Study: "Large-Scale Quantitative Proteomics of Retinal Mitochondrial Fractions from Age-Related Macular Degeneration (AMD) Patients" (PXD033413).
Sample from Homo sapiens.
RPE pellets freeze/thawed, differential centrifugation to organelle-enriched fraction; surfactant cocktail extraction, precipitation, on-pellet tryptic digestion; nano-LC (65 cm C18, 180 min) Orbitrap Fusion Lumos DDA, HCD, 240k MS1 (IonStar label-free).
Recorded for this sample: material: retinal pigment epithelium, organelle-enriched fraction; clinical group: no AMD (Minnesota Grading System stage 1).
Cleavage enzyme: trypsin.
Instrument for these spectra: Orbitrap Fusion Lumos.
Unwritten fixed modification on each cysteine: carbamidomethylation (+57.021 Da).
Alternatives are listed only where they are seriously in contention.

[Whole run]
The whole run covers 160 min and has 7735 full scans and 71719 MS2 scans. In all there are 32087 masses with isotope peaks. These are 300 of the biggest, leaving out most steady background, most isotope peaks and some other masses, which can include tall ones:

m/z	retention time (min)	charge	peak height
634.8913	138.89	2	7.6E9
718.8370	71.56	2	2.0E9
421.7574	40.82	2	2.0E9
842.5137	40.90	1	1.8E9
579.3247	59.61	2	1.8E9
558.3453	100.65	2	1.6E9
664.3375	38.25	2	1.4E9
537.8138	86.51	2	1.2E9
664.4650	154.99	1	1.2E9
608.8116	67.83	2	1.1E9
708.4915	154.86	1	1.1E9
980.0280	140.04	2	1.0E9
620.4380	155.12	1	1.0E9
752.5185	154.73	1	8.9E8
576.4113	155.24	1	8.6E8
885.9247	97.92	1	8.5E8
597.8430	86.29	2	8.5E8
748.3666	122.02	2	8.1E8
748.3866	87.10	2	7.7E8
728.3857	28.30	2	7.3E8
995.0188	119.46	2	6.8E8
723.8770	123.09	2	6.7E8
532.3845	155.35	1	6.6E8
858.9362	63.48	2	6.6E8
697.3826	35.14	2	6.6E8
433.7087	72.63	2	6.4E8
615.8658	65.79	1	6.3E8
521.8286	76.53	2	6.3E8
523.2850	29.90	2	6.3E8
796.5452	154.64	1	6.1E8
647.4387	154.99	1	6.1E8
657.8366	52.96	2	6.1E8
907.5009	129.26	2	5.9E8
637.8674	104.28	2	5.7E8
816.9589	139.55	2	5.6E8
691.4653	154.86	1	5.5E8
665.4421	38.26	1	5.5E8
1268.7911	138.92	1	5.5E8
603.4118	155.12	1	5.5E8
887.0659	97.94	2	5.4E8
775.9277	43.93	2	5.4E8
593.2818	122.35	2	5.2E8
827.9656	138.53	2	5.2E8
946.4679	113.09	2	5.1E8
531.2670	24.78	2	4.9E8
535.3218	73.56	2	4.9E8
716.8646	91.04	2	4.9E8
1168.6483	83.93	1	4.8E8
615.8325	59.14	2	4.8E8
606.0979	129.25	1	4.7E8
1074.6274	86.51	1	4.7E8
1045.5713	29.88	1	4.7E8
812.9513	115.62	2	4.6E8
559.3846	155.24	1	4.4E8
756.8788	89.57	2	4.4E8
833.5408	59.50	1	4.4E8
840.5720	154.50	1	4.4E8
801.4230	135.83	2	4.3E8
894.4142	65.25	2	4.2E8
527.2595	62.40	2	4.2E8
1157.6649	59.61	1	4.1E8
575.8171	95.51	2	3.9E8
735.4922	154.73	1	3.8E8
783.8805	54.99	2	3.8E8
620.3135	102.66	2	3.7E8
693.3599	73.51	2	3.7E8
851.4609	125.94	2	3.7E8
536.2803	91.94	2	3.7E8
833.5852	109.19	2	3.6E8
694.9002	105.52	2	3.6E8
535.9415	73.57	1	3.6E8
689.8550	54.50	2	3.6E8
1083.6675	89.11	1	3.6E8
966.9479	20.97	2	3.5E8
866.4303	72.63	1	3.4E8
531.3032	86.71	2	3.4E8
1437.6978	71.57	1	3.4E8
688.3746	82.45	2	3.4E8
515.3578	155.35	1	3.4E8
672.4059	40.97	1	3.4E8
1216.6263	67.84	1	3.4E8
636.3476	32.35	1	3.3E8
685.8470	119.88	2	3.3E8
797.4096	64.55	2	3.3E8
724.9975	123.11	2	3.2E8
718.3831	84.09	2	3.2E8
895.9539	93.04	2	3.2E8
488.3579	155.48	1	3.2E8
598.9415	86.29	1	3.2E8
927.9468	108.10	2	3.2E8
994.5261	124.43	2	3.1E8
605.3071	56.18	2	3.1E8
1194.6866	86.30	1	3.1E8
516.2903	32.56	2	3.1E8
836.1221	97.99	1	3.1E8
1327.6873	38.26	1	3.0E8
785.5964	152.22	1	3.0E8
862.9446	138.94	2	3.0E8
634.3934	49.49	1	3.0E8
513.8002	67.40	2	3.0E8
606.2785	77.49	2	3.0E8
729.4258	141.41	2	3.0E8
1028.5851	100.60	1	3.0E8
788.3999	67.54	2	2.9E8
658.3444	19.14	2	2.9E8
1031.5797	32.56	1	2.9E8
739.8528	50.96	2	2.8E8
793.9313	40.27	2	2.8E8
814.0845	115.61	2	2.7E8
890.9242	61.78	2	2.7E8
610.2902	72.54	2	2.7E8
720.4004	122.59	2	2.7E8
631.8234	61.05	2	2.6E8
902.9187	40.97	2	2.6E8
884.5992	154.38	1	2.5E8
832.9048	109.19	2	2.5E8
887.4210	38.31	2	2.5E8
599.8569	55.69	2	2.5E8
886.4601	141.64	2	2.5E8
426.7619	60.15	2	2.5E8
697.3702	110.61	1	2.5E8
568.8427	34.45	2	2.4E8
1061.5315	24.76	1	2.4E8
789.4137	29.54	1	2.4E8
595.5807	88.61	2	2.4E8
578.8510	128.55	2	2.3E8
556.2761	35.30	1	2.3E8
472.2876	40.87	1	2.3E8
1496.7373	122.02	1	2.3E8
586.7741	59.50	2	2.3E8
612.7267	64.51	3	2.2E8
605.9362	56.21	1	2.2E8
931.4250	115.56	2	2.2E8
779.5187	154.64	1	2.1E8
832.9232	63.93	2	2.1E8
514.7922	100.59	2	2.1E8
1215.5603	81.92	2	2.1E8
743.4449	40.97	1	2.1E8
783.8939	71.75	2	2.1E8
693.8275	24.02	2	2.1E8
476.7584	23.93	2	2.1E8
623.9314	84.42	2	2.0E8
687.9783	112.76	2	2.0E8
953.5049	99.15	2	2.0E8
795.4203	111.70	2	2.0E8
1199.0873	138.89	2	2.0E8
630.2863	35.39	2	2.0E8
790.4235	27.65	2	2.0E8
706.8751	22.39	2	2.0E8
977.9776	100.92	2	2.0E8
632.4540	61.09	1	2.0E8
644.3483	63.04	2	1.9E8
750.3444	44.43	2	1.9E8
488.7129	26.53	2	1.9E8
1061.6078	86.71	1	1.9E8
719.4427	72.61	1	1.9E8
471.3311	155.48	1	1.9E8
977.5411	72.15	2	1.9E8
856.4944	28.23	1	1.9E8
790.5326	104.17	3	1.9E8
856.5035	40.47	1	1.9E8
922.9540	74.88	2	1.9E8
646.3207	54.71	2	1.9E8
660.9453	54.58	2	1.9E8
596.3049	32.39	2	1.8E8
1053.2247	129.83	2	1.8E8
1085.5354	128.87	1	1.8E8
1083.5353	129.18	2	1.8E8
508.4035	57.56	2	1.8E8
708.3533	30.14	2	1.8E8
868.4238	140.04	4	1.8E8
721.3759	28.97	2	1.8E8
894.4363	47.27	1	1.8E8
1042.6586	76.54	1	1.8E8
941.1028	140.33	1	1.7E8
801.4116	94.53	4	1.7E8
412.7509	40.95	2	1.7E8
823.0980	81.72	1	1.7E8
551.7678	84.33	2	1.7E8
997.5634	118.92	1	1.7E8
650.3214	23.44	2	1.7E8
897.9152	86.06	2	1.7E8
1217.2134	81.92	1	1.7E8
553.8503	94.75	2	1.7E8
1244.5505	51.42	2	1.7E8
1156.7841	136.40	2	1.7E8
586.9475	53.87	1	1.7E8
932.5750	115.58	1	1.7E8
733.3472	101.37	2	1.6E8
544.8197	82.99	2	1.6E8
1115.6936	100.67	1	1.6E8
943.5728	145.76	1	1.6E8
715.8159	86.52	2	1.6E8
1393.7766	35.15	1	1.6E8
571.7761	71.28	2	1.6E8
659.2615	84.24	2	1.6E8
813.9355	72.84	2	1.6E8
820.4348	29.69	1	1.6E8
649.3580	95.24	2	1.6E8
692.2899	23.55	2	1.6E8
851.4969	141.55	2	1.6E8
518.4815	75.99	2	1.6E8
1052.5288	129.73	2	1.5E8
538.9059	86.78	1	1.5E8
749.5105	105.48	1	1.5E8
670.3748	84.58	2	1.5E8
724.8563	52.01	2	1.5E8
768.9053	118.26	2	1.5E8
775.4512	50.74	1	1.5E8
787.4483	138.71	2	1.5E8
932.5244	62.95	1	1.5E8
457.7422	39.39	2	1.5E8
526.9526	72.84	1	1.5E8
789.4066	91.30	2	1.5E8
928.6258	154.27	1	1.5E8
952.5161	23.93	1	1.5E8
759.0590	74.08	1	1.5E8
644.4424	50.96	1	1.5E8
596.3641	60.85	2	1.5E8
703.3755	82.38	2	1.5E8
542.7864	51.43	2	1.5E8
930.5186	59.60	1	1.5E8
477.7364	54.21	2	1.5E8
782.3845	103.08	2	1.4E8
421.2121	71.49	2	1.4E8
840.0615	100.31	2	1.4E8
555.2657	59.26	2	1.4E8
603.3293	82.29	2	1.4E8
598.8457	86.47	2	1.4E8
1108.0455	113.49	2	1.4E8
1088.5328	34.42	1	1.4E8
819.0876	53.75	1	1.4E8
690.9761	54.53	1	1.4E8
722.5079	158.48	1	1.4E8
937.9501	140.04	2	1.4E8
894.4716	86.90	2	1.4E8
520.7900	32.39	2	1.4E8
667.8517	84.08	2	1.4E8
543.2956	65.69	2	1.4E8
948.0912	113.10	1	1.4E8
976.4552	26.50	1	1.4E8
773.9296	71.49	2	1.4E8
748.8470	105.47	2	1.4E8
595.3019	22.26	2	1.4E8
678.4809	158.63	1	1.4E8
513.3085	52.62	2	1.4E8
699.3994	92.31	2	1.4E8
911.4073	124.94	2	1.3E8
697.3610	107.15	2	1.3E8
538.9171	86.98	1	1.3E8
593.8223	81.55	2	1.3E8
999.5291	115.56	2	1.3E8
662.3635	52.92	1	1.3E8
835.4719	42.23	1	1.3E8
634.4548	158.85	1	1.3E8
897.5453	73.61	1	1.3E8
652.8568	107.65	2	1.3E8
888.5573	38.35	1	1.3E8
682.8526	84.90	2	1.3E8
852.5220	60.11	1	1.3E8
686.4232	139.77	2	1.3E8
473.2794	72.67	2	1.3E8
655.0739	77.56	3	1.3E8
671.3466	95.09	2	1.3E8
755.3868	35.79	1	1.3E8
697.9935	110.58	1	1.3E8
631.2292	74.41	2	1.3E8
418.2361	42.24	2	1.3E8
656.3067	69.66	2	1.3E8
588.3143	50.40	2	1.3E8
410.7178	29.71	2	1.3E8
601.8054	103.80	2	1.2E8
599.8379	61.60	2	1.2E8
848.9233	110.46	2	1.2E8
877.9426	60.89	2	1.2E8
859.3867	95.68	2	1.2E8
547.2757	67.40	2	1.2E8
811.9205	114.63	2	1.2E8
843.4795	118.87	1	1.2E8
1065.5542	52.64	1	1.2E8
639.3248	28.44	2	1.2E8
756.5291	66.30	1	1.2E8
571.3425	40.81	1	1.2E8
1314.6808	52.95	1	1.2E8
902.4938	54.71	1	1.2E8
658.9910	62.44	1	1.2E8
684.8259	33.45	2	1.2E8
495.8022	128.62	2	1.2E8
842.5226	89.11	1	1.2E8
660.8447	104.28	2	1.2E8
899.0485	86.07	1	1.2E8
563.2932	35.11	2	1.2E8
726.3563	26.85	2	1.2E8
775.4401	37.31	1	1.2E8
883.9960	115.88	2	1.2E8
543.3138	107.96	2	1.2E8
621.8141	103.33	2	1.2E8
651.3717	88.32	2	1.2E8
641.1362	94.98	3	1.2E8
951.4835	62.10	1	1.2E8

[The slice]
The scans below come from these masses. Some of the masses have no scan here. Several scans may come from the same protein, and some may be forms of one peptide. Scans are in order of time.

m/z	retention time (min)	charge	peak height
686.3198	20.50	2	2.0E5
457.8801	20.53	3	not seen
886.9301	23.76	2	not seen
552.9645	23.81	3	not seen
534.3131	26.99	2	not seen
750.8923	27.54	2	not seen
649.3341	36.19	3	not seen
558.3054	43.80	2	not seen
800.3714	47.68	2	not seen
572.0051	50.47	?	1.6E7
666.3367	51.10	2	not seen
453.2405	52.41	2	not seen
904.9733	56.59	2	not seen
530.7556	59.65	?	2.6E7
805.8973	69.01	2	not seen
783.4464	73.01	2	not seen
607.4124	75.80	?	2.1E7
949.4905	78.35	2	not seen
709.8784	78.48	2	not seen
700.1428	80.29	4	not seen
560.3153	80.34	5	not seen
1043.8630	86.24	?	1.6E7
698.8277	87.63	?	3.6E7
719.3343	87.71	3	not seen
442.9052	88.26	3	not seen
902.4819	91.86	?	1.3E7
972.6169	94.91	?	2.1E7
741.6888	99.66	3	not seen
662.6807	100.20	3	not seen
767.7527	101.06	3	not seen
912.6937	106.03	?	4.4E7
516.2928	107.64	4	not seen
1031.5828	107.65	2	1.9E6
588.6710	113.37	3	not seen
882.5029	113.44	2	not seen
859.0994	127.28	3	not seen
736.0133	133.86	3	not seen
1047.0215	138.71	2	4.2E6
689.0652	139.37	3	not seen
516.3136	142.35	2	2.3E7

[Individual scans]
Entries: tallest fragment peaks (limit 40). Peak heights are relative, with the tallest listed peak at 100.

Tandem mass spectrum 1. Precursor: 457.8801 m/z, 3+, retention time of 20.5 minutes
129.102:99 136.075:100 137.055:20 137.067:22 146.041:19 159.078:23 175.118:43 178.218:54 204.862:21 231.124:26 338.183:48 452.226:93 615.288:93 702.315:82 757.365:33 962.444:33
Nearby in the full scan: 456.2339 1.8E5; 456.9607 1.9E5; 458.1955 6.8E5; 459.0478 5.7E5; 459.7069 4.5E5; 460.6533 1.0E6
Sequence: KHESTSSYNYR
Assignment confidence: 99%
Not ruled out: none found
Source protein: Inositol 1,4,5-trisphosphate-gated calcium channel ITPR1 (ITPR1, Q14643)
Annotated peaks: 136.075 = Y immonium | 175.118 = y1 | 338.183 = y2 | 452.226 = y3 | 615.288 = y4 | 702.315 = y5

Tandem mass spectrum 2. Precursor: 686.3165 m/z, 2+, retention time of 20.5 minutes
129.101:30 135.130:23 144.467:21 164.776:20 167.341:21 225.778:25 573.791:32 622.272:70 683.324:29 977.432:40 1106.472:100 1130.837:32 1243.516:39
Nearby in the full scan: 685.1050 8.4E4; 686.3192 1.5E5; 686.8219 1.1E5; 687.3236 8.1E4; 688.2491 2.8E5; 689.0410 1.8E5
Sequence: KHESTSSYNYR
Assignment confidence: 90%
Not ruled out: none found
Source protein: Inositol 1,4,5-trisphosphate-gated calcium channel ITPR1 (ITPR1, Q14643)
Annotated peaks: 622.272 = y10(2+) | 977.432 = y8 | 1106.472 = y9 | 1243.516 = y10

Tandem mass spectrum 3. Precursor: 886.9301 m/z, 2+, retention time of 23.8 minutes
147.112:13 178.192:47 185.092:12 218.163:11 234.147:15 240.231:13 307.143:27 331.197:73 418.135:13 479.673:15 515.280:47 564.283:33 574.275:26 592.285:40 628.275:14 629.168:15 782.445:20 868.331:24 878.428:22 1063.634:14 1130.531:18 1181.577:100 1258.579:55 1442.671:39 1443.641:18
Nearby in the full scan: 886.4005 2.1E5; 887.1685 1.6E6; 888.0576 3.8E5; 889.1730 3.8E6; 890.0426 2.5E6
Sequence: GVGSGPHPPDTQQPSPSK
Assignment confidence: 90%
Not ruled out: none found
Source protein: Tensin-3 (TNS3, Q68CZ2)
Annotated peaks: 147.112 = y1 | 185.092 = int PS | 234.147 = y2 | 331.197 = y3 | 515.280 = y5 | 574.275 = b7-H2O | 592.285 = b7 | 878.428 = precursor-NH3(2+) | 1130.531 = b12 | 1181.577 = y11 | 1258.579 = b13 | 1442.671 = b15

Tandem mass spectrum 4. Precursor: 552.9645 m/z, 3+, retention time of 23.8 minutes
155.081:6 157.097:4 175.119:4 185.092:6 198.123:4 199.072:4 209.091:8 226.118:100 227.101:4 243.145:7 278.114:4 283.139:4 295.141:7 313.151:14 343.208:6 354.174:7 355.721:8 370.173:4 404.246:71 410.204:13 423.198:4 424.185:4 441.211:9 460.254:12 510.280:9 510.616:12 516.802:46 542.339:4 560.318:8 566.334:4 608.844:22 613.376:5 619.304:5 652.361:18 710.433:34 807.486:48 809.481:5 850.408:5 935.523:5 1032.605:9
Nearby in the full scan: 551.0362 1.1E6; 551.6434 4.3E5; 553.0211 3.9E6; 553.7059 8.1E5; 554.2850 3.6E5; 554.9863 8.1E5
Sequence: AGPQSPSPGAPPAAKPAR
Assignment confidence: 99%
Not ruled out: none found
Source protein: Tetraspanin-10 (TSPAN10, Q9H1Z9)
Annotated peaks: 155.081 = int GP | 157.097 = int SP-CO | 175.119 = y1 | 185.092 = int SP | 198.123 = a3 | 226.118 = b3 | 283.139 = int GPQ | 295.141 = int PQS-H2O | 313.151 = int PQS | 343.208 = y3 | 354.174 = b4 | 355.721 = y7(2+) | 370.173 = int GPQS | 404.246 = y8(2+) | 410.204 = int PQSP | 423.198 = b5-H2O | 424.185 = b5-NH3 | 441.211 = b5 | 510.280 = y16(3+) | 510.616 = y16(3+) 13C | 516.802 = y11(2+) | 542.339 = y5 | 560.318 = y12(2+) | 608.844 = y13(2+) | 613.376 = y6 | 652.361 = y14(2+) | 710.433 = y7 | 807.486 = y8 | 850.408 = b10 | 1032.605 = y11

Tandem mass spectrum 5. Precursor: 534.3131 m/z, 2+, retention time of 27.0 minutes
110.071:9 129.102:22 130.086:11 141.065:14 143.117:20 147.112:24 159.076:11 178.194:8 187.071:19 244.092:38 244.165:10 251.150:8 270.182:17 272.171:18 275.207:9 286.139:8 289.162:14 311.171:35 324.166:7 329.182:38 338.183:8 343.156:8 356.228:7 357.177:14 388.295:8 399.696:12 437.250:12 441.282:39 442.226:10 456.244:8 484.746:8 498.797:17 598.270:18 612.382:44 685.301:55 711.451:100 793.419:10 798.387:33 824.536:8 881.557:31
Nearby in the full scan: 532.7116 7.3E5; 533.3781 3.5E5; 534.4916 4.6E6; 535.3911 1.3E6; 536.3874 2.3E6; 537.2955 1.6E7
Sequence: QDISVHKLK
Assignment confidence: 60%
Not ruled out: QDIVSHKLK (prob. 25%); QDISVHLKK (prob. 10%)
Source protein: U3 small nucleolar ribonucleoprotein protein MPP10 (MPHOSPH10, O00566), if the peptide is right
Annotated peaks for the first candidate: 110.071 = H immonium | 129.102 = y1-H2O | 130.086 = y1-NH3 | 147.112 = y1 | 244.092 = b2 | 324.166 = int SVH | 329.182 = a3 | 356.228 = y6(2+) | 357.177 = b3 | 388.295 = y3 | 437.250 = int ISVH | 711.451 = y6 | 824.536 = y7
Probable second peptide in the scan: VGILSGHDNR, 2+, precursor 534.28. Ions: 270.182 = b3 | 289.162 = y2 | 598.270 = y5 | 685.301 = y6 | 798.387 = y7

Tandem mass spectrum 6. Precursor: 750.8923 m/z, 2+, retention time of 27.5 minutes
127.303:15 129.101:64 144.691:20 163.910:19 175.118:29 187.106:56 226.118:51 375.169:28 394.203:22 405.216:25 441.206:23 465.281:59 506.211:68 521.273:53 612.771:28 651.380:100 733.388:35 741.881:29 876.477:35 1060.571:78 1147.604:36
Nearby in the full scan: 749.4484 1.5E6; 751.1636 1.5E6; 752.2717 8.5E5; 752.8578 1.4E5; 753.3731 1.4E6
Compared with scan 4, the neutral mass is about 156.10 Da lighter. The peaks in common include that scan's b3 and b5. Shifted by that mass: that scan's y3 to 187.106 (y2 here), y8 to 651.380 (y7 here).
Sequence: AGPQSPSPGAPPAAKPA
Assignment confidence: 90%
Not ruled out: none found
Source protein: Tetraspanin-10 (TSPAN10, Q9H1Z9)
Annotated peaks: 187.106 = y2 | 226.118 = b3 | 441.206 = b5 | 465.281 = int PPAAK | 651.380 = y7 | 741.881 = precursor-H2O(2+) | 876.477 = y10 | 1060.571 = y12 | 1147.604 = y13

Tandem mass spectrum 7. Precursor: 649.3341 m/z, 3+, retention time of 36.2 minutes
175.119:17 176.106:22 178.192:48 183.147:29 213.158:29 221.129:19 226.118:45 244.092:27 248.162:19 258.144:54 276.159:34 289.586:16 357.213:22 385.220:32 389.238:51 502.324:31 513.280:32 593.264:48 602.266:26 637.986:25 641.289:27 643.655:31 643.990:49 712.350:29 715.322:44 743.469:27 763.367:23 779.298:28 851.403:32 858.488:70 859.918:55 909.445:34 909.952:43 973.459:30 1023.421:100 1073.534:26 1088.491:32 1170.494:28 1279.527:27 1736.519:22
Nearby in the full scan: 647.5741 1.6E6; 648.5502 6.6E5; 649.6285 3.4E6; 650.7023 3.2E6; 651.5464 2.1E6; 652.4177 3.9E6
Sequence: KVENEDMNKDQILLEK
Assignment confidence: 99%
Not ruled out: none found
Source protein: Septin-2 (SEPTIN2, Q15019)
Annotated peaks: 244.092 = int EN | 258.144 = y2-H2O | 276.159 = y2 | 357.213 = b3 | 389.238 = y3 | 502.324 = y4 | 593.264 = b10-H2O(2+) | 602.266 = b10(2+) | 643.655 = precursor-NH3(3+) | 643.990 = precursor-NH3(3+) 13C | 715.322 = b6 | 743.469 = y6 | 851.403 = y14-NH3(2+) | 858.488 = y7 | 859.918 = y14(2+) | 909.445 = y15(2+) | 909.952 = y15(2+) 13C | 1088.491 = b9

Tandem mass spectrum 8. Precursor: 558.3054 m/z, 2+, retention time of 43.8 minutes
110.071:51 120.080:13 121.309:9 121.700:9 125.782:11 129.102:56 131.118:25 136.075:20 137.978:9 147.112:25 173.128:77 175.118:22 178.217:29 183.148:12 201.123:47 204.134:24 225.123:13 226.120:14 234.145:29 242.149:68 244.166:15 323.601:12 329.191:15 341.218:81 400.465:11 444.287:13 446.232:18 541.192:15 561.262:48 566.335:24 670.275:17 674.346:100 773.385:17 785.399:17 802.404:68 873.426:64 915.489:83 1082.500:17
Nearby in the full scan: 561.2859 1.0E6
Sequence: TVIQLDSSPR
Assignment confidence: 99%
Not ruled out: none found
Source protein: Alpha-mannosidase 2x (MAN2A2, P49641)
Annotated peaks: 173.128 = a2 | 175.118 = y1 | 201.123 = b2 | 341.218 = int VIQ | 446.232 = y4 | 561.262 = y5 | 674.346 = y6 | 802.404 = y7 | 915.489 = y8

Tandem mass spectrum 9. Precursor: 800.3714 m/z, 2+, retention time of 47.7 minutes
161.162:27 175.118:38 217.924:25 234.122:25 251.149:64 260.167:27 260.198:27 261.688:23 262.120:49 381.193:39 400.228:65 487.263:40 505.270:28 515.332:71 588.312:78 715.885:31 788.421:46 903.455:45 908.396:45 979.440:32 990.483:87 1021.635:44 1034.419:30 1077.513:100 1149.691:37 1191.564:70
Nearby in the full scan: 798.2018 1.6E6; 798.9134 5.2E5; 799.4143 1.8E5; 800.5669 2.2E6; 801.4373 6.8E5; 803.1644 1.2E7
Sequence: FGGFNSSDTVTSPQR
Assignment confidence: 99%
Not ruled out: none found
Source protein: Proto-oncogene tyrosine-protein kinase Src (SRC, P12931)
Annotated peaks: 175.118 = y1 | 234.122 = a3 | 262.120 = b3 | 400.228 = y3 | 487.263 = y4 | 588.312 = y5 | 788.421 = y7 | 903.455 = y8 | 990.483 = y9 | 1077.513 = y10 | 1191.564 = y11

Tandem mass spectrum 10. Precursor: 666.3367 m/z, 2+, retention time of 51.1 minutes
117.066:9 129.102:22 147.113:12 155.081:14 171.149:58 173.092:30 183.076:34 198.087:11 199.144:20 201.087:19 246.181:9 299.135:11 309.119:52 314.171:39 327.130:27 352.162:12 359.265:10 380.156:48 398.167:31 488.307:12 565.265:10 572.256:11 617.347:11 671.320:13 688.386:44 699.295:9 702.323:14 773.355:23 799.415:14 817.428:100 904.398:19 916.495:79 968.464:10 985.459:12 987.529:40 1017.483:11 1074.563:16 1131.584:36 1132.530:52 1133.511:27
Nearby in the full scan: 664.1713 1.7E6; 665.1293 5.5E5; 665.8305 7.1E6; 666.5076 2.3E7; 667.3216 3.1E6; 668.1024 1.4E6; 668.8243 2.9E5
Sequence: EAGSAVEAEELVK
Assignment confidence: 99%
Not ruled out: none found
Source protein: Chondroitin sulfate proteoglycan 5 (CSPG5, O95196)
Annotated peaks: 129.102 = y1-H2O | 147.113 = y1 | 173.092 = a2 | 183.076 = b2-H2O | 201.087 = b2 | 246.181 = y2 | 327.130 = b4-H2O | 359.265 = y3 | 398.167 = b5-H2O | 488.307 = y4 | 617.347 = y5 | 688.386 = y6 | 799.415 = y7-H2O | 817.428 = y7 | 916.495 = y8 | 987.529 = y9 | 1074.563 = y10 | 1131.584 = y11
Probable second peptide in the scan: VVDLMAHMASKE, 2+, precursor 665.83. Ions: 199.144 = b2 | 314.171 = b3 | 565.265 = y5 | 702.323 = y6 | 773.355 = y7 | 904.398 = y8 | 968.464 = b9 | 1017.483 = y9

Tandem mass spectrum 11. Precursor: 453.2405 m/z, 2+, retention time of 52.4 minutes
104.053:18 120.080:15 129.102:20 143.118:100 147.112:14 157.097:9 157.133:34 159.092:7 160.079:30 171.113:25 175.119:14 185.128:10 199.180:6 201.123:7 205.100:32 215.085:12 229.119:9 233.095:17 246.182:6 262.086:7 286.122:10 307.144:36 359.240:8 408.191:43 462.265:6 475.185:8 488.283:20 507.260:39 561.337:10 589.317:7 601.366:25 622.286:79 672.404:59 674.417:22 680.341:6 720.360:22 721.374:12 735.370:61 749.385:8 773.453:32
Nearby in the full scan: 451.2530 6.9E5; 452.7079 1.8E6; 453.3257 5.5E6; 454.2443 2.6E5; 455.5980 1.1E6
Sequence: GLLDVTCK
Assignment confidence: 99%
Not ruled out: none found
Source protein: S-phase kinase-associated protein 1 (SKP1, P63208)
Annotated peaks: 129.102 = y1-H2O | 143.118 = a2 | 147.112 = y1 | 171.113 = b2 | 201.123 = int VT | 229.119 = int LD | 262.086 = int TC | 307.144 = y2 | 408.191 = y3 | 507.260 = y4 | 622.286 = y5 | 735.370 = y6
Probable second peptide in the scan: MTALELAR, 2+, precursor 452.75. Ions: 175.119 = y1 | 233.095 = b2 | 359.240 = y3 | 488.283 = y4 | 601.366 = y5 | 672.404 = y6 | 773.453 = y7

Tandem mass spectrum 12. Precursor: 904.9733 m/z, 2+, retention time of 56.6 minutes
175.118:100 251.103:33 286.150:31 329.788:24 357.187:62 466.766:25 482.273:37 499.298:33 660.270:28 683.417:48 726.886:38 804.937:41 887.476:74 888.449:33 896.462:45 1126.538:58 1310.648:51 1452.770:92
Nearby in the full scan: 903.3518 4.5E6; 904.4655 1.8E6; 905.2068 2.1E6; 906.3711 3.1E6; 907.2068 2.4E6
Sequence: AERPGLQNMELAPVQR
Assignment confidence: 90%
Not ruled out: none found
Source protein: LLGL scribble cell polarity complex component 2 (LLGL2, Q6P1M3)
Annotated peaks: 175.118 = y1 | 286.150 = y2-NH3 | 357.187 = b3 | 482.273 = y4-NH3 | 499.298 = y4 | 683.417 = y6 | 726.886 = y13(2+) | 804.937 = y14(2+) | 896.462 = precursor-NH3(2+) | 1126.538 = b10 | 1310.648 = b12 | 1452.770 = y13

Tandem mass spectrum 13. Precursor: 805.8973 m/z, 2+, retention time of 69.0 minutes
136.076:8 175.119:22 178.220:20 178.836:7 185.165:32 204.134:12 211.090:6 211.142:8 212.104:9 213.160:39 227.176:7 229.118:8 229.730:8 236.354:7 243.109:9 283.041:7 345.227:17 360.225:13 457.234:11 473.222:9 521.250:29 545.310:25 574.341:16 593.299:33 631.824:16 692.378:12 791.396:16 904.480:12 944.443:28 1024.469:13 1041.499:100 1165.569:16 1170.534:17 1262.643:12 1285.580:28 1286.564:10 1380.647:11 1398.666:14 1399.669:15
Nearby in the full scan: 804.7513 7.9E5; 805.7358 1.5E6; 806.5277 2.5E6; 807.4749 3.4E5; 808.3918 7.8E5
Sequence: VLLDEPPEEEDGLR
Assignment confidence: 90%
Not ruled out: none found
Source protein: Testis development-related protein (TDRP, Q86YL5)
Annotated peaks: 175.119 = y1 | 185.165 = a2 | 213.160 = b2 | 227.176 = int LL | 229.118 = int LD | 345.227 = y3 | 521.250 = y9(2+) | 944.443 = y8 | 1024.469 = y9-NH3 | 1041.499 = y9 | 1170.534 = y10 | 1285.580 = y11 | 1380.647 = y12-H2O | 1398.666 = y12 | 1399.669 = y12 13C

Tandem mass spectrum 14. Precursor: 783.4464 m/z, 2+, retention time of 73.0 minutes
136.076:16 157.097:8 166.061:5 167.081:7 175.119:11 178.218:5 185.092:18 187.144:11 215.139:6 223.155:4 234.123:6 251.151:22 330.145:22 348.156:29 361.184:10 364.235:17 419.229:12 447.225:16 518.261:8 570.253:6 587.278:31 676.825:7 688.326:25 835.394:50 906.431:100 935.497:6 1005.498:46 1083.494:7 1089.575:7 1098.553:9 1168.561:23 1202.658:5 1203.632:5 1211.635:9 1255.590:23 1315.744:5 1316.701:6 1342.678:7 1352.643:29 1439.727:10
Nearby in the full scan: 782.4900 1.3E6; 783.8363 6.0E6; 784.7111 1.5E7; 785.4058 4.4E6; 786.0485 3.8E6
Sequence: LHLLSVEGQVIETK
Assignment confidence: 60%
Not ruled out: none found
Source protein: Cytochrome P450 20A1 (CYP20A1, Q6UW02), if the peptide is right
Annotated peaks: 223.155 = a2 | 251.151 = b2 | 364.235 = b3 | 1089.575 = y10 | 1202.658 = y11 | 1315.744 = y12
Probable second peptide in the scan: ITPSYVAFTPEGER, 2+, precursor 783.89. Ions: 175.119 = y1 | 215.139 = b2 | 361.184 = y3 | 587.278 = y5 | 688.326 = y6 | 835.394 = y7 | 906.431 = y8 | 1005.498 = y9 | 1168.561 = y10 | 1255.590 = y11 | 1352.643 = y12

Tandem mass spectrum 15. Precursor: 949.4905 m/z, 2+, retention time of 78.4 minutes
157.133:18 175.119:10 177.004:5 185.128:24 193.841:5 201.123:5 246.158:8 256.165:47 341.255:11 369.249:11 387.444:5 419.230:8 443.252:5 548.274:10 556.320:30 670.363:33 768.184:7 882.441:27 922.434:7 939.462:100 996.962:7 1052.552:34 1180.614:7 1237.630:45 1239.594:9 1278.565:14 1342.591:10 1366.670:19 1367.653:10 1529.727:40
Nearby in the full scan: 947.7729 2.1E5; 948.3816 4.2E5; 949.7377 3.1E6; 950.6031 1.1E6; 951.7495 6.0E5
Sequence: ALAIYEGQLGPDNPNVAR
Assignment confidence: 99%
Not ruled out: none found
Source protein: Kinesin light chain 4 (KLC4, Q9NSK0)
Annotated peaks: 157.133 = a2 | 175.119 = y1 | 185.128 = b2 | 246.158 = y2 | 256.165 = b3 | 341.255 = a4 | 369.249 = b4 | 556.320 = y5 | 670.363 = y6 | 882.441 = y8 | 922.434 = y9-NH3 | 939.462 = y9 | 1052.552 = y10 | 1180.614 = y11 | 1237.630 = y12 | 1366.670 = y13 | 1529.727 = y14

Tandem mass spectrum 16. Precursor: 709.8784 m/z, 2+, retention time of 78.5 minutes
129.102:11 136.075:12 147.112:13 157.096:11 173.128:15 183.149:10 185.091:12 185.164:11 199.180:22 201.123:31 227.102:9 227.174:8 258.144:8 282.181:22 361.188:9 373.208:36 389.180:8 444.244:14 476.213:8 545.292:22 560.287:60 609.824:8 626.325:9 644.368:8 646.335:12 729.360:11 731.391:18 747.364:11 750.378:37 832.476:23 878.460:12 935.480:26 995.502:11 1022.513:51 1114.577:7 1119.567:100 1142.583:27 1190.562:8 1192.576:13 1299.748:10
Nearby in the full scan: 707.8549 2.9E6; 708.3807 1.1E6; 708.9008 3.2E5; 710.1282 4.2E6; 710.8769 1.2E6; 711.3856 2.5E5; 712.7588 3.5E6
Sequence: LSVPSGFSVTAPEK
Assignment confidence: 99%
Not ruled out: none found
Source protein: Anion exchange protein 2 (SLC4A2, P04920)
Annotated peaks: 129.102 = y1-H2O | 147.112 = y1 | 157.096 = int PS-CO | 173.128 = a2 | 185.091 = int PS | 201.123 = b2 | 227.102 = int PE | 258.144 = y2-H2O | 282.181 = b3-H2O | 373.208 = y3 | 389.180 = int PSGF | 444.244 = y4 | 476.213 = int PSGFS | 545.292 = y5 | 560.287 = y11(2+) | 609.824 = y12(2+) | 731.391 = y7 | 878.460 = y8 | 935.480 = y9 | 1022.513 = y10 | 1119.567 = y11

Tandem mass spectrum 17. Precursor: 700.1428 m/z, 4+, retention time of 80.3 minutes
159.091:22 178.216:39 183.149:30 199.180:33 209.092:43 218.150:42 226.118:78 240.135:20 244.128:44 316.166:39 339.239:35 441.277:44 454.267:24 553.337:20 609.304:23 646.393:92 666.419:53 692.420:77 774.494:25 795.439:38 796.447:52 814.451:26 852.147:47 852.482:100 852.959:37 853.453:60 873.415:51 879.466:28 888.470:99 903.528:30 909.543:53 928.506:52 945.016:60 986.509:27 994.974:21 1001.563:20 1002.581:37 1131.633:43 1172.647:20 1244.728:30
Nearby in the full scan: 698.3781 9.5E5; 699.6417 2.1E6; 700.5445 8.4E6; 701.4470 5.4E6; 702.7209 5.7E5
Sequence: DKPLKDVIIADCGKIEVEKPFAIAK
Assignment confidence: 99%
Not ruled out: none found
Source protein: Peptidyl-prolyl cis-trans isomerase B (PPIB, P23284)
Annotated peaks: 218.150 = y2 | 226.118 = b2-H2O | 244.128 = b2 | 316.166 = int PFA | 339.239 = int KPL | 454.267 = b4 | 553.337 = int PLKDV | 646.393 = y6 | 666.419 = int PLKDVI | 774.494 = y7 | 795.439 = y14(2+) | 796.447 = b7 | 852.147 = y23(3+) | 852.482 = y23(3+) 13C | 852.959 = y15(2+) | 853.453 = y15(2+) 13C | 879.466 = y16-H2O(2+) | 888.470 = y16(2+) | 903.528 = y8 | 909.543 = b8 | 945.016 = y17(2+) | 1001.563 = y18(2+) | 1002.581 = y9 | 1131.633 = y10 | 1172.647 = y21(2+) | 1244.728 = y11

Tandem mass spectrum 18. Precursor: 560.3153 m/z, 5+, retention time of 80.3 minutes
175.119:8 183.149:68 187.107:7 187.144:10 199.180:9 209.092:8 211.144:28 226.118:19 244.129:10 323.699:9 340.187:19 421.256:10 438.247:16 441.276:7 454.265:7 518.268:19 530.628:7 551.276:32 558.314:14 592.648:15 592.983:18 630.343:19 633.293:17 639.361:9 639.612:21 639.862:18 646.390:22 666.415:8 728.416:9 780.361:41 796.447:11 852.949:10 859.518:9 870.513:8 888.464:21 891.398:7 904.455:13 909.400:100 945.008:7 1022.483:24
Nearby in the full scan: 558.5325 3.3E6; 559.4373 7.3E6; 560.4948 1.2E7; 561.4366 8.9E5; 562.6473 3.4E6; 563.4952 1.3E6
Same neutral mass as scan 17, in a different charge state and at about the same time. Shared peaks include that scan's b2, b4, b7, y6, y15(2+), y16(2+) and y17(2+).
Sequence: DKPLKDVIIADCGKIEVEKPFAIAK
Assignment confidence: 90%
Not ruled out: none found
Source protein: Peptidyl-prolyl cis-trans isomerase B (PPIB, P23284)
Annotated peaks: 226.118 = b2-H2O | 244.129 = b2 | 323.699 = y6(2+) | 340.187 = b6-H2O(2+) | 454.265 = b4 | 530.628 = y14(3+) | 592.648 = y16(3+) | 592.983 = y16(3+) 13C | 630.343 = y17(3+) | 646.390 = y6 | 666.415 = int PLKDVI | 796.447 = b7 | 852.949 = y15(2+) | 888.464 = y16(2+) | 945.008 = y17(2+)

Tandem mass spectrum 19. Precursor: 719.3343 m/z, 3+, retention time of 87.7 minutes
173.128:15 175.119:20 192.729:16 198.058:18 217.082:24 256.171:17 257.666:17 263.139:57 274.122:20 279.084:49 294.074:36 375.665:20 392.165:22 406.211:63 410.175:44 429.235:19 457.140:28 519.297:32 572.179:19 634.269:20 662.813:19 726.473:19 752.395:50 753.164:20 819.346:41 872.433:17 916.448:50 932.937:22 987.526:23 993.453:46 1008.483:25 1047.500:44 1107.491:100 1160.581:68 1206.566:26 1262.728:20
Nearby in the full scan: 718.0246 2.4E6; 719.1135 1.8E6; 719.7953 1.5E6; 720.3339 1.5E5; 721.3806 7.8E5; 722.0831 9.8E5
Sequence: LCGSGFQSIVNGCQEICVK
Assignment confidence: 90%
Not ruled out: none found
Source protein: 3-ketoacyl-CoA thiolase, mitochondrial (ACAA2, P42765)
Annotated peaks: 274.122 = b2 | 406.211 = y3 | 519.297 = y4 | 819.346 = b8-H2O | 932.937 = y17-H2O(2+) | 993.453 = y8 | 1107.491 = y9 | 1206.566 = y10

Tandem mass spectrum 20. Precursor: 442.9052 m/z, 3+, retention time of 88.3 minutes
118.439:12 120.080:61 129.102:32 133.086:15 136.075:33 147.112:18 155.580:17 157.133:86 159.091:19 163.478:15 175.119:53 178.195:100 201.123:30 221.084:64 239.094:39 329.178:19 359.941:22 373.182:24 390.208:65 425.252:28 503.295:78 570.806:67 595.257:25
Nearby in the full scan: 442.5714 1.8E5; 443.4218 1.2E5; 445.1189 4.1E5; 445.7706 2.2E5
Sequence: unassigned

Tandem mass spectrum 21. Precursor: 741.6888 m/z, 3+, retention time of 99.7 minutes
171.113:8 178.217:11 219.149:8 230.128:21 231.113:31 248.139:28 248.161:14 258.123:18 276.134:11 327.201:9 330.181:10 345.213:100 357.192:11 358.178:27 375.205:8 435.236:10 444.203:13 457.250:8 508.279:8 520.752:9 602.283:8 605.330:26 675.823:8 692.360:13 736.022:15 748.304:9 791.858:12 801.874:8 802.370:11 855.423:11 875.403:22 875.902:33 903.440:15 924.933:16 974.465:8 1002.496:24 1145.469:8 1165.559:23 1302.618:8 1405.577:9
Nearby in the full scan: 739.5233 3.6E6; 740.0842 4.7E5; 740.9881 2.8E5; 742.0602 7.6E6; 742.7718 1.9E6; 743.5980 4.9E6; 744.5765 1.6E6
Sequence: QFVVFEGNHYFYSPYPTK
Assignment confidence: 99%
Not ruled out: none found
Source protein: Dolichyl-diphosphooligosaccharide--protein glycosyltransferase subunit 1 (RPN1, P04843)
Annotated peaks: 248.139 = a2 | 248.161 = y2 | 258.123 = b2-H2O | 276.134 = b2 | 327.201 = y3-H2O | 345.213 = y3 | 357.192 = b3-H2O | 358.178 = b3-NH3 | 375.205 = b3 | 457.250 = b4-NH3 | 508.279 = y4 | 520.752 = b9-H2O(2+) | 602.283 = b10-H2O(2+) | 605.330 = y5 | 675.823 = b11-H2O(2+) | 692.360 = y6 | 736.022 = precursor-NH3(3+) | 801.874 = y13(2+) | 802.370 = y13(2+) 13C | 855.423 = y7 | 875.403 = y14(2+) | 875.902 = y14(2+) 13C | 903.440 = b8-H2O | 924.933 = y15(2+) | 974.465 = y16(2+) | 1002.496 = y8 | 1165.559 = y9 | 1302.618 = y10

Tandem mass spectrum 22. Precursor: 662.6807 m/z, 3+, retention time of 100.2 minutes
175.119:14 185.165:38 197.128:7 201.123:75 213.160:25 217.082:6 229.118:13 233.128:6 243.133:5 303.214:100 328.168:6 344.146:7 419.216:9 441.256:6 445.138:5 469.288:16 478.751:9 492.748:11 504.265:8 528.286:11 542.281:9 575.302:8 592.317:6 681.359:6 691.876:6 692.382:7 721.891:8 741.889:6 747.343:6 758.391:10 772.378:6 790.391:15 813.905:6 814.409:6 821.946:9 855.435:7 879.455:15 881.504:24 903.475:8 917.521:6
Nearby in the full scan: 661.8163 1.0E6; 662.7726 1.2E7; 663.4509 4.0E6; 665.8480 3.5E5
Sequence: DLDSLHRFVLSQAKDEL
Assignment confidence: 99%
Not ruled out: none found
Source protein: Thioredoxin domain-containing protein 5 (TXNDC5, Q8NBS9)
Annotated peaks: 201.123 = a2 | 229.118 = b2 | 243.133 = y2-H2O | 344.146 = b3 | 419.216 = b7(2+) | 492.748 = b8(2+) | 504.265 = y4 | 542.281 = b9(2+) | 575.302 = y5 | 721.891 = y12(2+) | 741.889 = b13(2+) | 772.378 = y7-H2O | 790.391 = y7 | 821.946 = y14(2+) | 879.455 = y15(2+) | 903.475 = y8

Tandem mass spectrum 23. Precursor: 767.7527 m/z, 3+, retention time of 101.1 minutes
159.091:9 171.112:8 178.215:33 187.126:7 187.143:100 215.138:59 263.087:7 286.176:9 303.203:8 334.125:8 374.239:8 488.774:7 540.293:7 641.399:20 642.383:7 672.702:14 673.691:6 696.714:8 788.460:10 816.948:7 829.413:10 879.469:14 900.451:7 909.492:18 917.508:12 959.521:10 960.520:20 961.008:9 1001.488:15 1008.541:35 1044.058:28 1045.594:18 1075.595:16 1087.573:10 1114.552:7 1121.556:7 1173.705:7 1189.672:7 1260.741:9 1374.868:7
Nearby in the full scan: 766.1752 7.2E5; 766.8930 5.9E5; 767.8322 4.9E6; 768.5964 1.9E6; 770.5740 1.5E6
Sequence: TLAPTWEELSKKEFPGLAGVK
Assignment confidence: 99%
Not ruled out: none found
Source protein: Thioredoxin domain-containing protein 5 (TXNDC5, Q8NBS9)
Annotated peaks: 159.091 = W immonium | 171.112 = int GL | 187.143 = a2 | 215.138 = b2 | 286.176 = b3 | 303.203 = y3 | 374.239 = y4 | 641.399 = y7 | 672.702 = y18(3+) | 788.460 = y8 | 879.469 = b15(2+) | 909.492 = y16(2+) | 917.508 = y9 | 1008.541 = y18(2+) | 1044.058 = y19(2+) | 1045.594 = y10 | 1173.705 = y11 | 1260.741 = y12

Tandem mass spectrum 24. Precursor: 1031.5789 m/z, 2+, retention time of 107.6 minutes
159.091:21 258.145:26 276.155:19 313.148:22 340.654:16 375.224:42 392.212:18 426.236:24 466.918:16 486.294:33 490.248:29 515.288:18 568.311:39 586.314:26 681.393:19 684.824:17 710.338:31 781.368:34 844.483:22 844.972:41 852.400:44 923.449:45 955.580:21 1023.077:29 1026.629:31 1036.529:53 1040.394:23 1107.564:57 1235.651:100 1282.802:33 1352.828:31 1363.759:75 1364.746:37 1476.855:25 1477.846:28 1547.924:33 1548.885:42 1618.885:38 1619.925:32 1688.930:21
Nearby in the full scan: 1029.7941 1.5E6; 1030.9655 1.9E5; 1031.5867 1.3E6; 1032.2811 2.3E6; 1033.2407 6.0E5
Sequence: SGVSLAALKKALAAAGYDVEK
Assignment confidence: 99%
Not ruled out: none found
Source protein: Histone H1.2 (H1-2, P16403) (or a close relative)
Annotated peaks: 258.145 = y2-H2O | 276.155 = y2 | 313.148 = b4-H2O | 375.224 = y3 | 426.236 = b5-H2O | 490.248 = y4 | 515.288 = b6 | 568.311 = b7-H2O | 586.314 = b7 | 681.393 = b8-H2O | 710.338 = y6 | 781.368 = y7 | 844.483 = b18(2+) | 852.400 = y8 | 923.449 = y9 | 955.580 = b10 | 1023.077 = precursor-NH3(2+) | 1026.629 = b11 | 1036.529 = y10 | 1107.564 = y11 | 1235.651 = y12 | 1352.828 = b15 | 1363.759 = y13 | 1476.855 = y14 | 1477.846 = y14 13C | 1618.885 = y16

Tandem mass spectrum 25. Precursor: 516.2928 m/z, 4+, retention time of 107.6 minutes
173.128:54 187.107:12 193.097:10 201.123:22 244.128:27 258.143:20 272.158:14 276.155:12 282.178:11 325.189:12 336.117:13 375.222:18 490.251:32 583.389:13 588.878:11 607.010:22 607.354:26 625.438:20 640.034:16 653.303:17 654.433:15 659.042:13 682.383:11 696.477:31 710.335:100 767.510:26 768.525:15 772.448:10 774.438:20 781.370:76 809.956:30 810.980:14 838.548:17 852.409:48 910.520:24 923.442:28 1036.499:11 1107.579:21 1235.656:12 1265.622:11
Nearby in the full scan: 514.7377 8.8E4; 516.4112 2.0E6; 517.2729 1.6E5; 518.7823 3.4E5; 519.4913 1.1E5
Same neutral mass as scan 24, in a different charge state and at about the same time. Shared peaks include scan 24's y2, y3, y4, y6, y7, y8, y9 and y12.
Sequence: SGVSLAALKKALAAAGYDVEK
Assignment confidence: 99%
Not ruled out: none found
Source protein: Histone H1.2 (H1-2, P16403) (or a close relative)
Annotated peaks: 173.128 = int SL-CO | 187.107 = int VS | 201.123 = int SL | 244.128 = b3 | 258.143 = y2-H2O | 272.158 = int SLA | 276.155 = y2 | 336.117 = int GYD | 375.222 = y3 | 490.251 = y4 | 607.010 = y18(3+) | 640.034 = y19(3+) | 653.303 = y5 | 659.042 = y20(3+) | 682.383 = y13(2+) | 710.335 = y6 | 774.438 = y15(2+) | 781.370 = y7 | 809.956 = y16(2+) | 852.409 = y8 | 923.442 = y9 | 1235.656 = y12

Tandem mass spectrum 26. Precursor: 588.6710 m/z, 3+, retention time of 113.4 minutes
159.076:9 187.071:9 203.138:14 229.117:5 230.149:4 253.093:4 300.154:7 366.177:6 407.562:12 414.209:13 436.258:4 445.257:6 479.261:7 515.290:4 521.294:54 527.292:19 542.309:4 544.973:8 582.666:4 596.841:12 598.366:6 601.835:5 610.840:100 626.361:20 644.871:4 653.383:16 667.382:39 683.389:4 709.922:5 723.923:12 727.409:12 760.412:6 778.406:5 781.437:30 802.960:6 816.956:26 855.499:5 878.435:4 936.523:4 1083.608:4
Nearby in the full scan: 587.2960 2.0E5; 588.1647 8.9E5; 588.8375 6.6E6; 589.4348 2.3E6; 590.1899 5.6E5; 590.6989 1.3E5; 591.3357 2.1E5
Sequence: RQELVTKIDHILDAL
Assignment confidence: 99%
Not ruled out: none found
Source protein: Dolichyl-diphosphooligosaccharide--protein glycosyltransferase subunit 1 (RPN1, P04843)
Annotated peaks: 159.076 = int DA-CO | 187.071 = int DA | 203.138 = y2 | 229.117 = int ID | 230.149 = int TK | 253.093 = int DH | 300.154 = y3-H2O | 366.177 = int IDH | 414.209 = b3 | 479.261 = int IDHI | 527.292 = b4 | 542.309 = b9(2+) | 582.666 = precursor-H2O(3+) | 598.366 = a5 | 601.835 = b10-H2O(2+) | 610.840 = b10(2+) | 626.361 = b5 | 667.382 = b11(2+) | 723.923 = b12(2+) | 727.409 = b6 | 778.406 = y7-H2O | 781.437 = b13(2+) | 816.956 = b14(2+) | 855.499 = b7 | 1083.608 = b9

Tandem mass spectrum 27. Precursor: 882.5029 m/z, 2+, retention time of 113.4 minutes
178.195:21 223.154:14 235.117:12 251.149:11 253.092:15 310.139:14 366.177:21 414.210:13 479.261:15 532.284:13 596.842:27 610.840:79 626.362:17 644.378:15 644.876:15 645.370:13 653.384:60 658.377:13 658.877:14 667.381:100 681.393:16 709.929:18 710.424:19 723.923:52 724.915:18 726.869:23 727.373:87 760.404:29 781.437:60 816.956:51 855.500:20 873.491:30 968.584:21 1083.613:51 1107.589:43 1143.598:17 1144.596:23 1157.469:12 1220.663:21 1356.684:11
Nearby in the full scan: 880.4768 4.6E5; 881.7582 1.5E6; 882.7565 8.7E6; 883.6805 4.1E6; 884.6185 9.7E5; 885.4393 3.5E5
Same neutral mass as scan 26, at another charge and at about the same time. Shared peaks include that scan's b5, b7, b9, b10(2+), b11(2+), b12(2+), b13(2+) and b14(2+).
Sequence: RQELVTKIDHILDAL
Assignment confidence: 99%
Not ruled out: none found
Source protein: Dolichyl-diphosphooligosaccharide--protein glycosyltransferase subunit 1 (RPN1, P04843)
Annotated peaks: 223.154 = int HI-CO | 251.149 = int HI | 253.092 = int DH | 366.177 = int IDH | 414.210 = b3 | 479.261 = int IDHI | 610.840 = b10(2+) | 626.362 = b5 | 658.377 = b11-H2O(2+) | 658.877 = b11-H2O(2+) 13C | 667.381 = b11(2+) | 681.393 = y6 | 723.923 = b12(2+) | 781.437 = b13(2+) | 816.956 = b14(2+) | 855.500 = b7 | 873.491 = precursor-H2O(2+) | 968.584 = b8 | 1083.613 = b9 | 1220.663 = b10

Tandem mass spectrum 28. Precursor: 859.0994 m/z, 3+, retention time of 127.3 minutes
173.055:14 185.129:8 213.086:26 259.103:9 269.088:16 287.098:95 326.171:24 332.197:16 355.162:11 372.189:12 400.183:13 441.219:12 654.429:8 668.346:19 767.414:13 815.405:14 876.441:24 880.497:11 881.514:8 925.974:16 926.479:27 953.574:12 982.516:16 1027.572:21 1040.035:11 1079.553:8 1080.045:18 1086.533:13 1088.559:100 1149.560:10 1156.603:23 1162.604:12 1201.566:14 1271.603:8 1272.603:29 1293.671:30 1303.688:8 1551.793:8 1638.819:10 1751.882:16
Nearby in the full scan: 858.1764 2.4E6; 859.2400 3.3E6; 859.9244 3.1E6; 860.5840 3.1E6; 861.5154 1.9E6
Sequence: DGNLPDIVNSGSLHEFLVNLHER
Assignment confidence: 99%
Not ruled out: none found
Source protein: Cytochrome P450 20A1 (CYP20A1, Q6UW02)
Annotated peaks: 173.055 = b2 | 213.086 = int PD | 259.103 = a3 | 269.088 = b3-H2O | 287.098 = b3 | 326.171 = int LPD | 372.189 = a4 | 400.183 = b4 | 441.219 = y3 | 668.346 = y5 | 767.414 = y6 | 876.441 = y15(2+) | 880.497 = y7 | 925.974 = y16(2+) | 926.479 = y16(2+) 13C | 982.516 = y17(2+) | 1027.572 = y8 | 1040.035 = y18(2+) | 1079.553 = y19-H2O(2+) | 1080.045 = y19-NH3(2+) | 1088.559 = y19(2+) | 1156.603 = y9 | 1293.671 = y10 | 1751.882 = y15

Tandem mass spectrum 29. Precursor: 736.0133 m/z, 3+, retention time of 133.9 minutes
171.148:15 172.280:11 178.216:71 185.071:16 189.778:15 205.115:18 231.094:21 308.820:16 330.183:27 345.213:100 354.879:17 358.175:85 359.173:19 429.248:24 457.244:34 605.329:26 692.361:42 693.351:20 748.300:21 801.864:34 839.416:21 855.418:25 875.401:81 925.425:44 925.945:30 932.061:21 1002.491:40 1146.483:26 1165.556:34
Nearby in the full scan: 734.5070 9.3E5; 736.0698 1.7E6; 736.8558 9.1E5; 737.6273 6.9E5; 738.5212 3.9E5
Against scan 21, the neutral mass is about 17.03 Da lighter. Shared peaks include scan 21's y3, y5, y6, y7, y8, y9, y13(2+) and y14(2+). Moved by the same mass: scan 21's b3 to 358.175.
Sequence: [-17.0265]-QFVVFEGNHYFYSPYPTK
Assignment confidence: 99%
Not ruled out: none found
Source protein: Dolichyl-diphosphooligosaccharide--protein glycosyltransferase subunit 1 (RPN1, P04843)
Annotated peaks: 330.183 = a3 | 345.213 = y3 | 358.175 = b3 | 429.248 = a4 | 457.244 = b4 | 605.329 = y5 | 692.361 = y6 | 801.864 = y13(2+) | 855.418 = y7 | 875.401 = y14(2+) | 1002.491 = y8 | 1165.556 = y9

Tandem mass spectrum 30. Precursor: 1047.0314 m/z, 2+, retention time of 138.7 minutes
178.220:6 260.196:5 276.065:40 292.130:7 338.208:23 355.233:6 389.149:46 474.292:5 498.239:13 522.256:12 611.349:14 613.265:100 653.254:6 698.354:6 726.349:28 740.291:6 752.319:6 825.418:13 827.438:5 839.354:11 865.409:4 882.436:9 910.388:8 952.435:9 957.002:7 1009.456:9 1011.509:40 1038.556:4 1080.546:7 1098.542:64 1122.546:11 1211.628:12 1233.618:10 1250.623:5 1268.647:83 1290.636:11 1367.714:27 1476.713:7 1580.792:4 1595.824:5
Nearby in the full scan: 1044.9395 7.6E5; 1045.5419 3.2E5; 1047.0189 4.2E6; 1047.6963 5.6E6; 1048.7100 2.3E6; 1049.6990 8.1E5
Sequence: [-17.0265]-QLLCDLVGISPSSEHDVLK
Assignment confidence: 99%
Not ruled out: none found
Source protein: Alpha-aminoadipic semialdehyde synthase, mitochondrial (AASS, Q9UDR5)
Annotated peaks: 260.196 = y2 | 276.065 = int CD | 338.208 = b3 | 389.149 = int LCD | 474.292 = y4 | 498.239 = b4 | 611.349 = y5 | 613.265 = b5 | 653.254 = int PSSEHD | 698.354 = a6 | 726.349 = b6 | 825.418 = b7 | 865.409 = b8-NH3 | 882.436 = b8 | 1011.509 = y9 | 1098.542 = y10 | 1211.628 = y11 | 1268.647 = y12 | 1367.714 = y13 | 1595.824 = y15

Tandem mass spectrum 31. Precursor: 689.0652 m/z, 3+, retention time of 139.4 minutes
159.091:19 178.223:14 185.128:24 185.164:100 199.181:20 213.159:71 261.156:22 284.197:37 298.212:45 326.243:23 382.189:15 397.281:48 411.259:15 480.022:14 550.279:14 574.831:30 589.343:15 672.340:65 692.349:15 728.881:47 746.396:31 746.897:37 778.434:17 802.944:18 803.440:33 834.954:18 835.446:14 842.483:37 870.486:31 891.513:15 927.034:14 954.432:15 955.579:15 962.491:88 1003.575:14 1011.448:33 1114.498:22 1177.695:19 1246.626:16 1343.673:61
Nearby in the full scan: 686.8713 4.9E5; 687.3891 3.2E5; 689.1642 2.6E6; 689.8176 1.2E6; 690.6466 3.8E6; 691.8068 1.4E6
Sequence: VILALVLPFHPYVENVGGK
Assignment confidence: 99%
Not ruled out: none found
Source protein: Protein-L-histidine N-pros-methyltransferase (METTL9, Q9H1A3)
Annotated peaks: 185.128 = int LA | 185.164 = a2 | 213.159 = b2 | 261.156 = y3 | 284.197 = int ALV | 298.212 = int ILA | 326.243 = b3 | 382.189 = int PFH | 397.281 = b4 | 550.279 = y10(2+) | 672.340 = y12(2+) | 728.881 = y13(2+) | 834.954 = y15(2+) | 870.486 = y16(2+) | 962.491 = y9 | 1246.626 = y11 | 1343.673 = y12

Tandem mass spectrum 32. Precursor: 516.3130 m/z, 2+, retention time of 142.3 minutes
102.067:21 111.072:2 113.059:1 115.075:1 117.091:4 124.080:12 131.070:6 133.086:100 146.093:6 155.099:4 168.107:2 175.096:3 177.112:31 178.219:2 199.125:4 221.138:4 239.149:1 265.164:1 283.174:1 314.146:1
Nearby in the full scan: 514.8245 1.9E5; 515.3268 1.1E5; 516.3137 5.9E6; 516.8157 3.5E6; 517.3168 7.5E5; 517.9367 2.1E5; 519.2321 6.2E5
Sequence: QAAALSKSKK
Assignment confidence: 60%
Not ruled out: none found
Source protein: Protein FAM76A (FAM76A, Q8TAV0), if the peptide is right
Annotated peaks: none

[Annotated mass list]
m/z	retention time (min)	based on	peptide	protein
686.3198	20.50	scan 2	KHESTSSYNYR	ITPR1
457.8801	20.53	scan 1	KHESTSSYNYR	ITPR1
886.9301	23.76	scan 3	GVGSGPHPPDTQQPSPSK	TNS3
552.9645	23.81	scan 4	AGPQSPSPGAPPAAKPAR	TSPAN10
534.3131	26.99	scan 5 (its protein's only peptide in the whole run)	QDISVHKLK (uncertain)	MPHOSPH10, if the peptide is right (rests on one peptide)
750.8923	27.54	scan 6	AGPQSPSPGAPPAAKPA	TSPAN10
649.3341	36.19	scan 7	KVENEDMNKDQILLEK	SEPTIN2
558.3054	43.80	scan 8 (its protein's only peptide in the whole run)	TVIQLDSSPR	MAN2A2 (rests on one peptide)
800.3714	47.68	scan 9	FGGFNSSDTVTSPQR	SRC
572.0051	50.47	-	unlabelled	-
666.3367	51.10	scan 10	EAGSAVEAEELVK	CSPG5
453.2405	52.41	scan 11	GLLDVTCK	SKP1
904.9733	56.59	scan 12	AERPGLQNMELAPVQR	LLGL2
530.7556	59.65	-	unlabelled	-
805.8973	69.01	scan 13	VLLDEPPEEEDGLR	TDRP
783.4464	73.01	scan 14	LHLLSVEGQVIETK (uncertain)	CYP20A1, if the peptide is right
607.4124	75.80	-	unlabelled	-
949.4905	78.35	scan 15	ALAIYEGQLGPDNPNVAR	KLC4
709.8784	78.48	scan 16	LSVPSGFSVTAPEK	SLC4A2
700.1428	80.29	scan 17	DKPLKDVIIADCGKIEVEKPFAIAK	PPIB
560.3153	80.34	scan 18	DKPLKDVIIADCGKIEVEKPFAIAK	PPIB
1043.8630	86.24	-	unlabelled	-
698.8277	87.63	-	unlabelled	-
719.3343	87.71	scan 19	LCGSGFQSIVNGCQEICVK	ACAA2
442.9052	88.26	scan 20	unlabelled	-
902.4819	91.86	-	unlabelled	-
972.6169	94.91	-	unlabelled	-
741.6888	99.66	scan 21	QFVVFEGNHYFYSPYPTK	RPN1
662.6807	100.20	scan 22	DLDSLHRFVLSQAKDEL	TXNDC5
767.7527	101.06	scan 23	TLAPTWEELSKKEFPGLAGVK	TXNDC5
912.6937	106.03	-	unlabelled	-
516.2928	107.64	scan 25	SGVSLAALKKALAAAGYDVEK	H1-2 (or a close relative)
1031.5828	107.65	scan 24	SGVSLAALKKALAAAGYDVEK	H1-2 (or a close relative)
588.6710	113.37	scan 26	RQELVTKIDHILDAL	RPN1
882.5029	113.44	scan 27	RQELVTKIDHILDAL	RPN1
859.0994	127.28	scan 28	DGNLPDIVNSGSLHEFLVNLHER	CYP20A1
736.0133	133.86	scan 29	[-17.0265]-QFVVFEGNHYFYSPYPTK	RPN1
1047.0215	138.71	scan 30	[-17.0265]-QLLCDLVGISPSSEHDVLK	AASS
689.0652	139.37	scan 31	VILALVLPFHPYVENVGGK	METTL9
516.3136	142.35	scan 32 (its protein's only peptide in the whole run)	QAAALSKSKK (uncertain)	FAM76A, if the peptide is right (rests on one peptide)

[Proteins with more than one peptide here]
- Scans 4 and 6: 2 peptides of Tetraspanin-10 (TSPAN10, Q9H1Z9). These scans cover residues 337-354 of its 355 residues.
- Scans 21, 26, 27 and 29: 2 peptides of Dolichyl-diphosphooligosaccharide--protein glycosyltransferase subunit 1 (RPN1, P04843). These scans cover residues 152-169 and 593-607 of its 607 residues.
- Scans 22 and 23: 2 peptides of Thioredoxin domain-containing protein 5 (TXNDC5, Q8NBS9). These scans cover residues 355-375 and 416-432 of its 432 residues.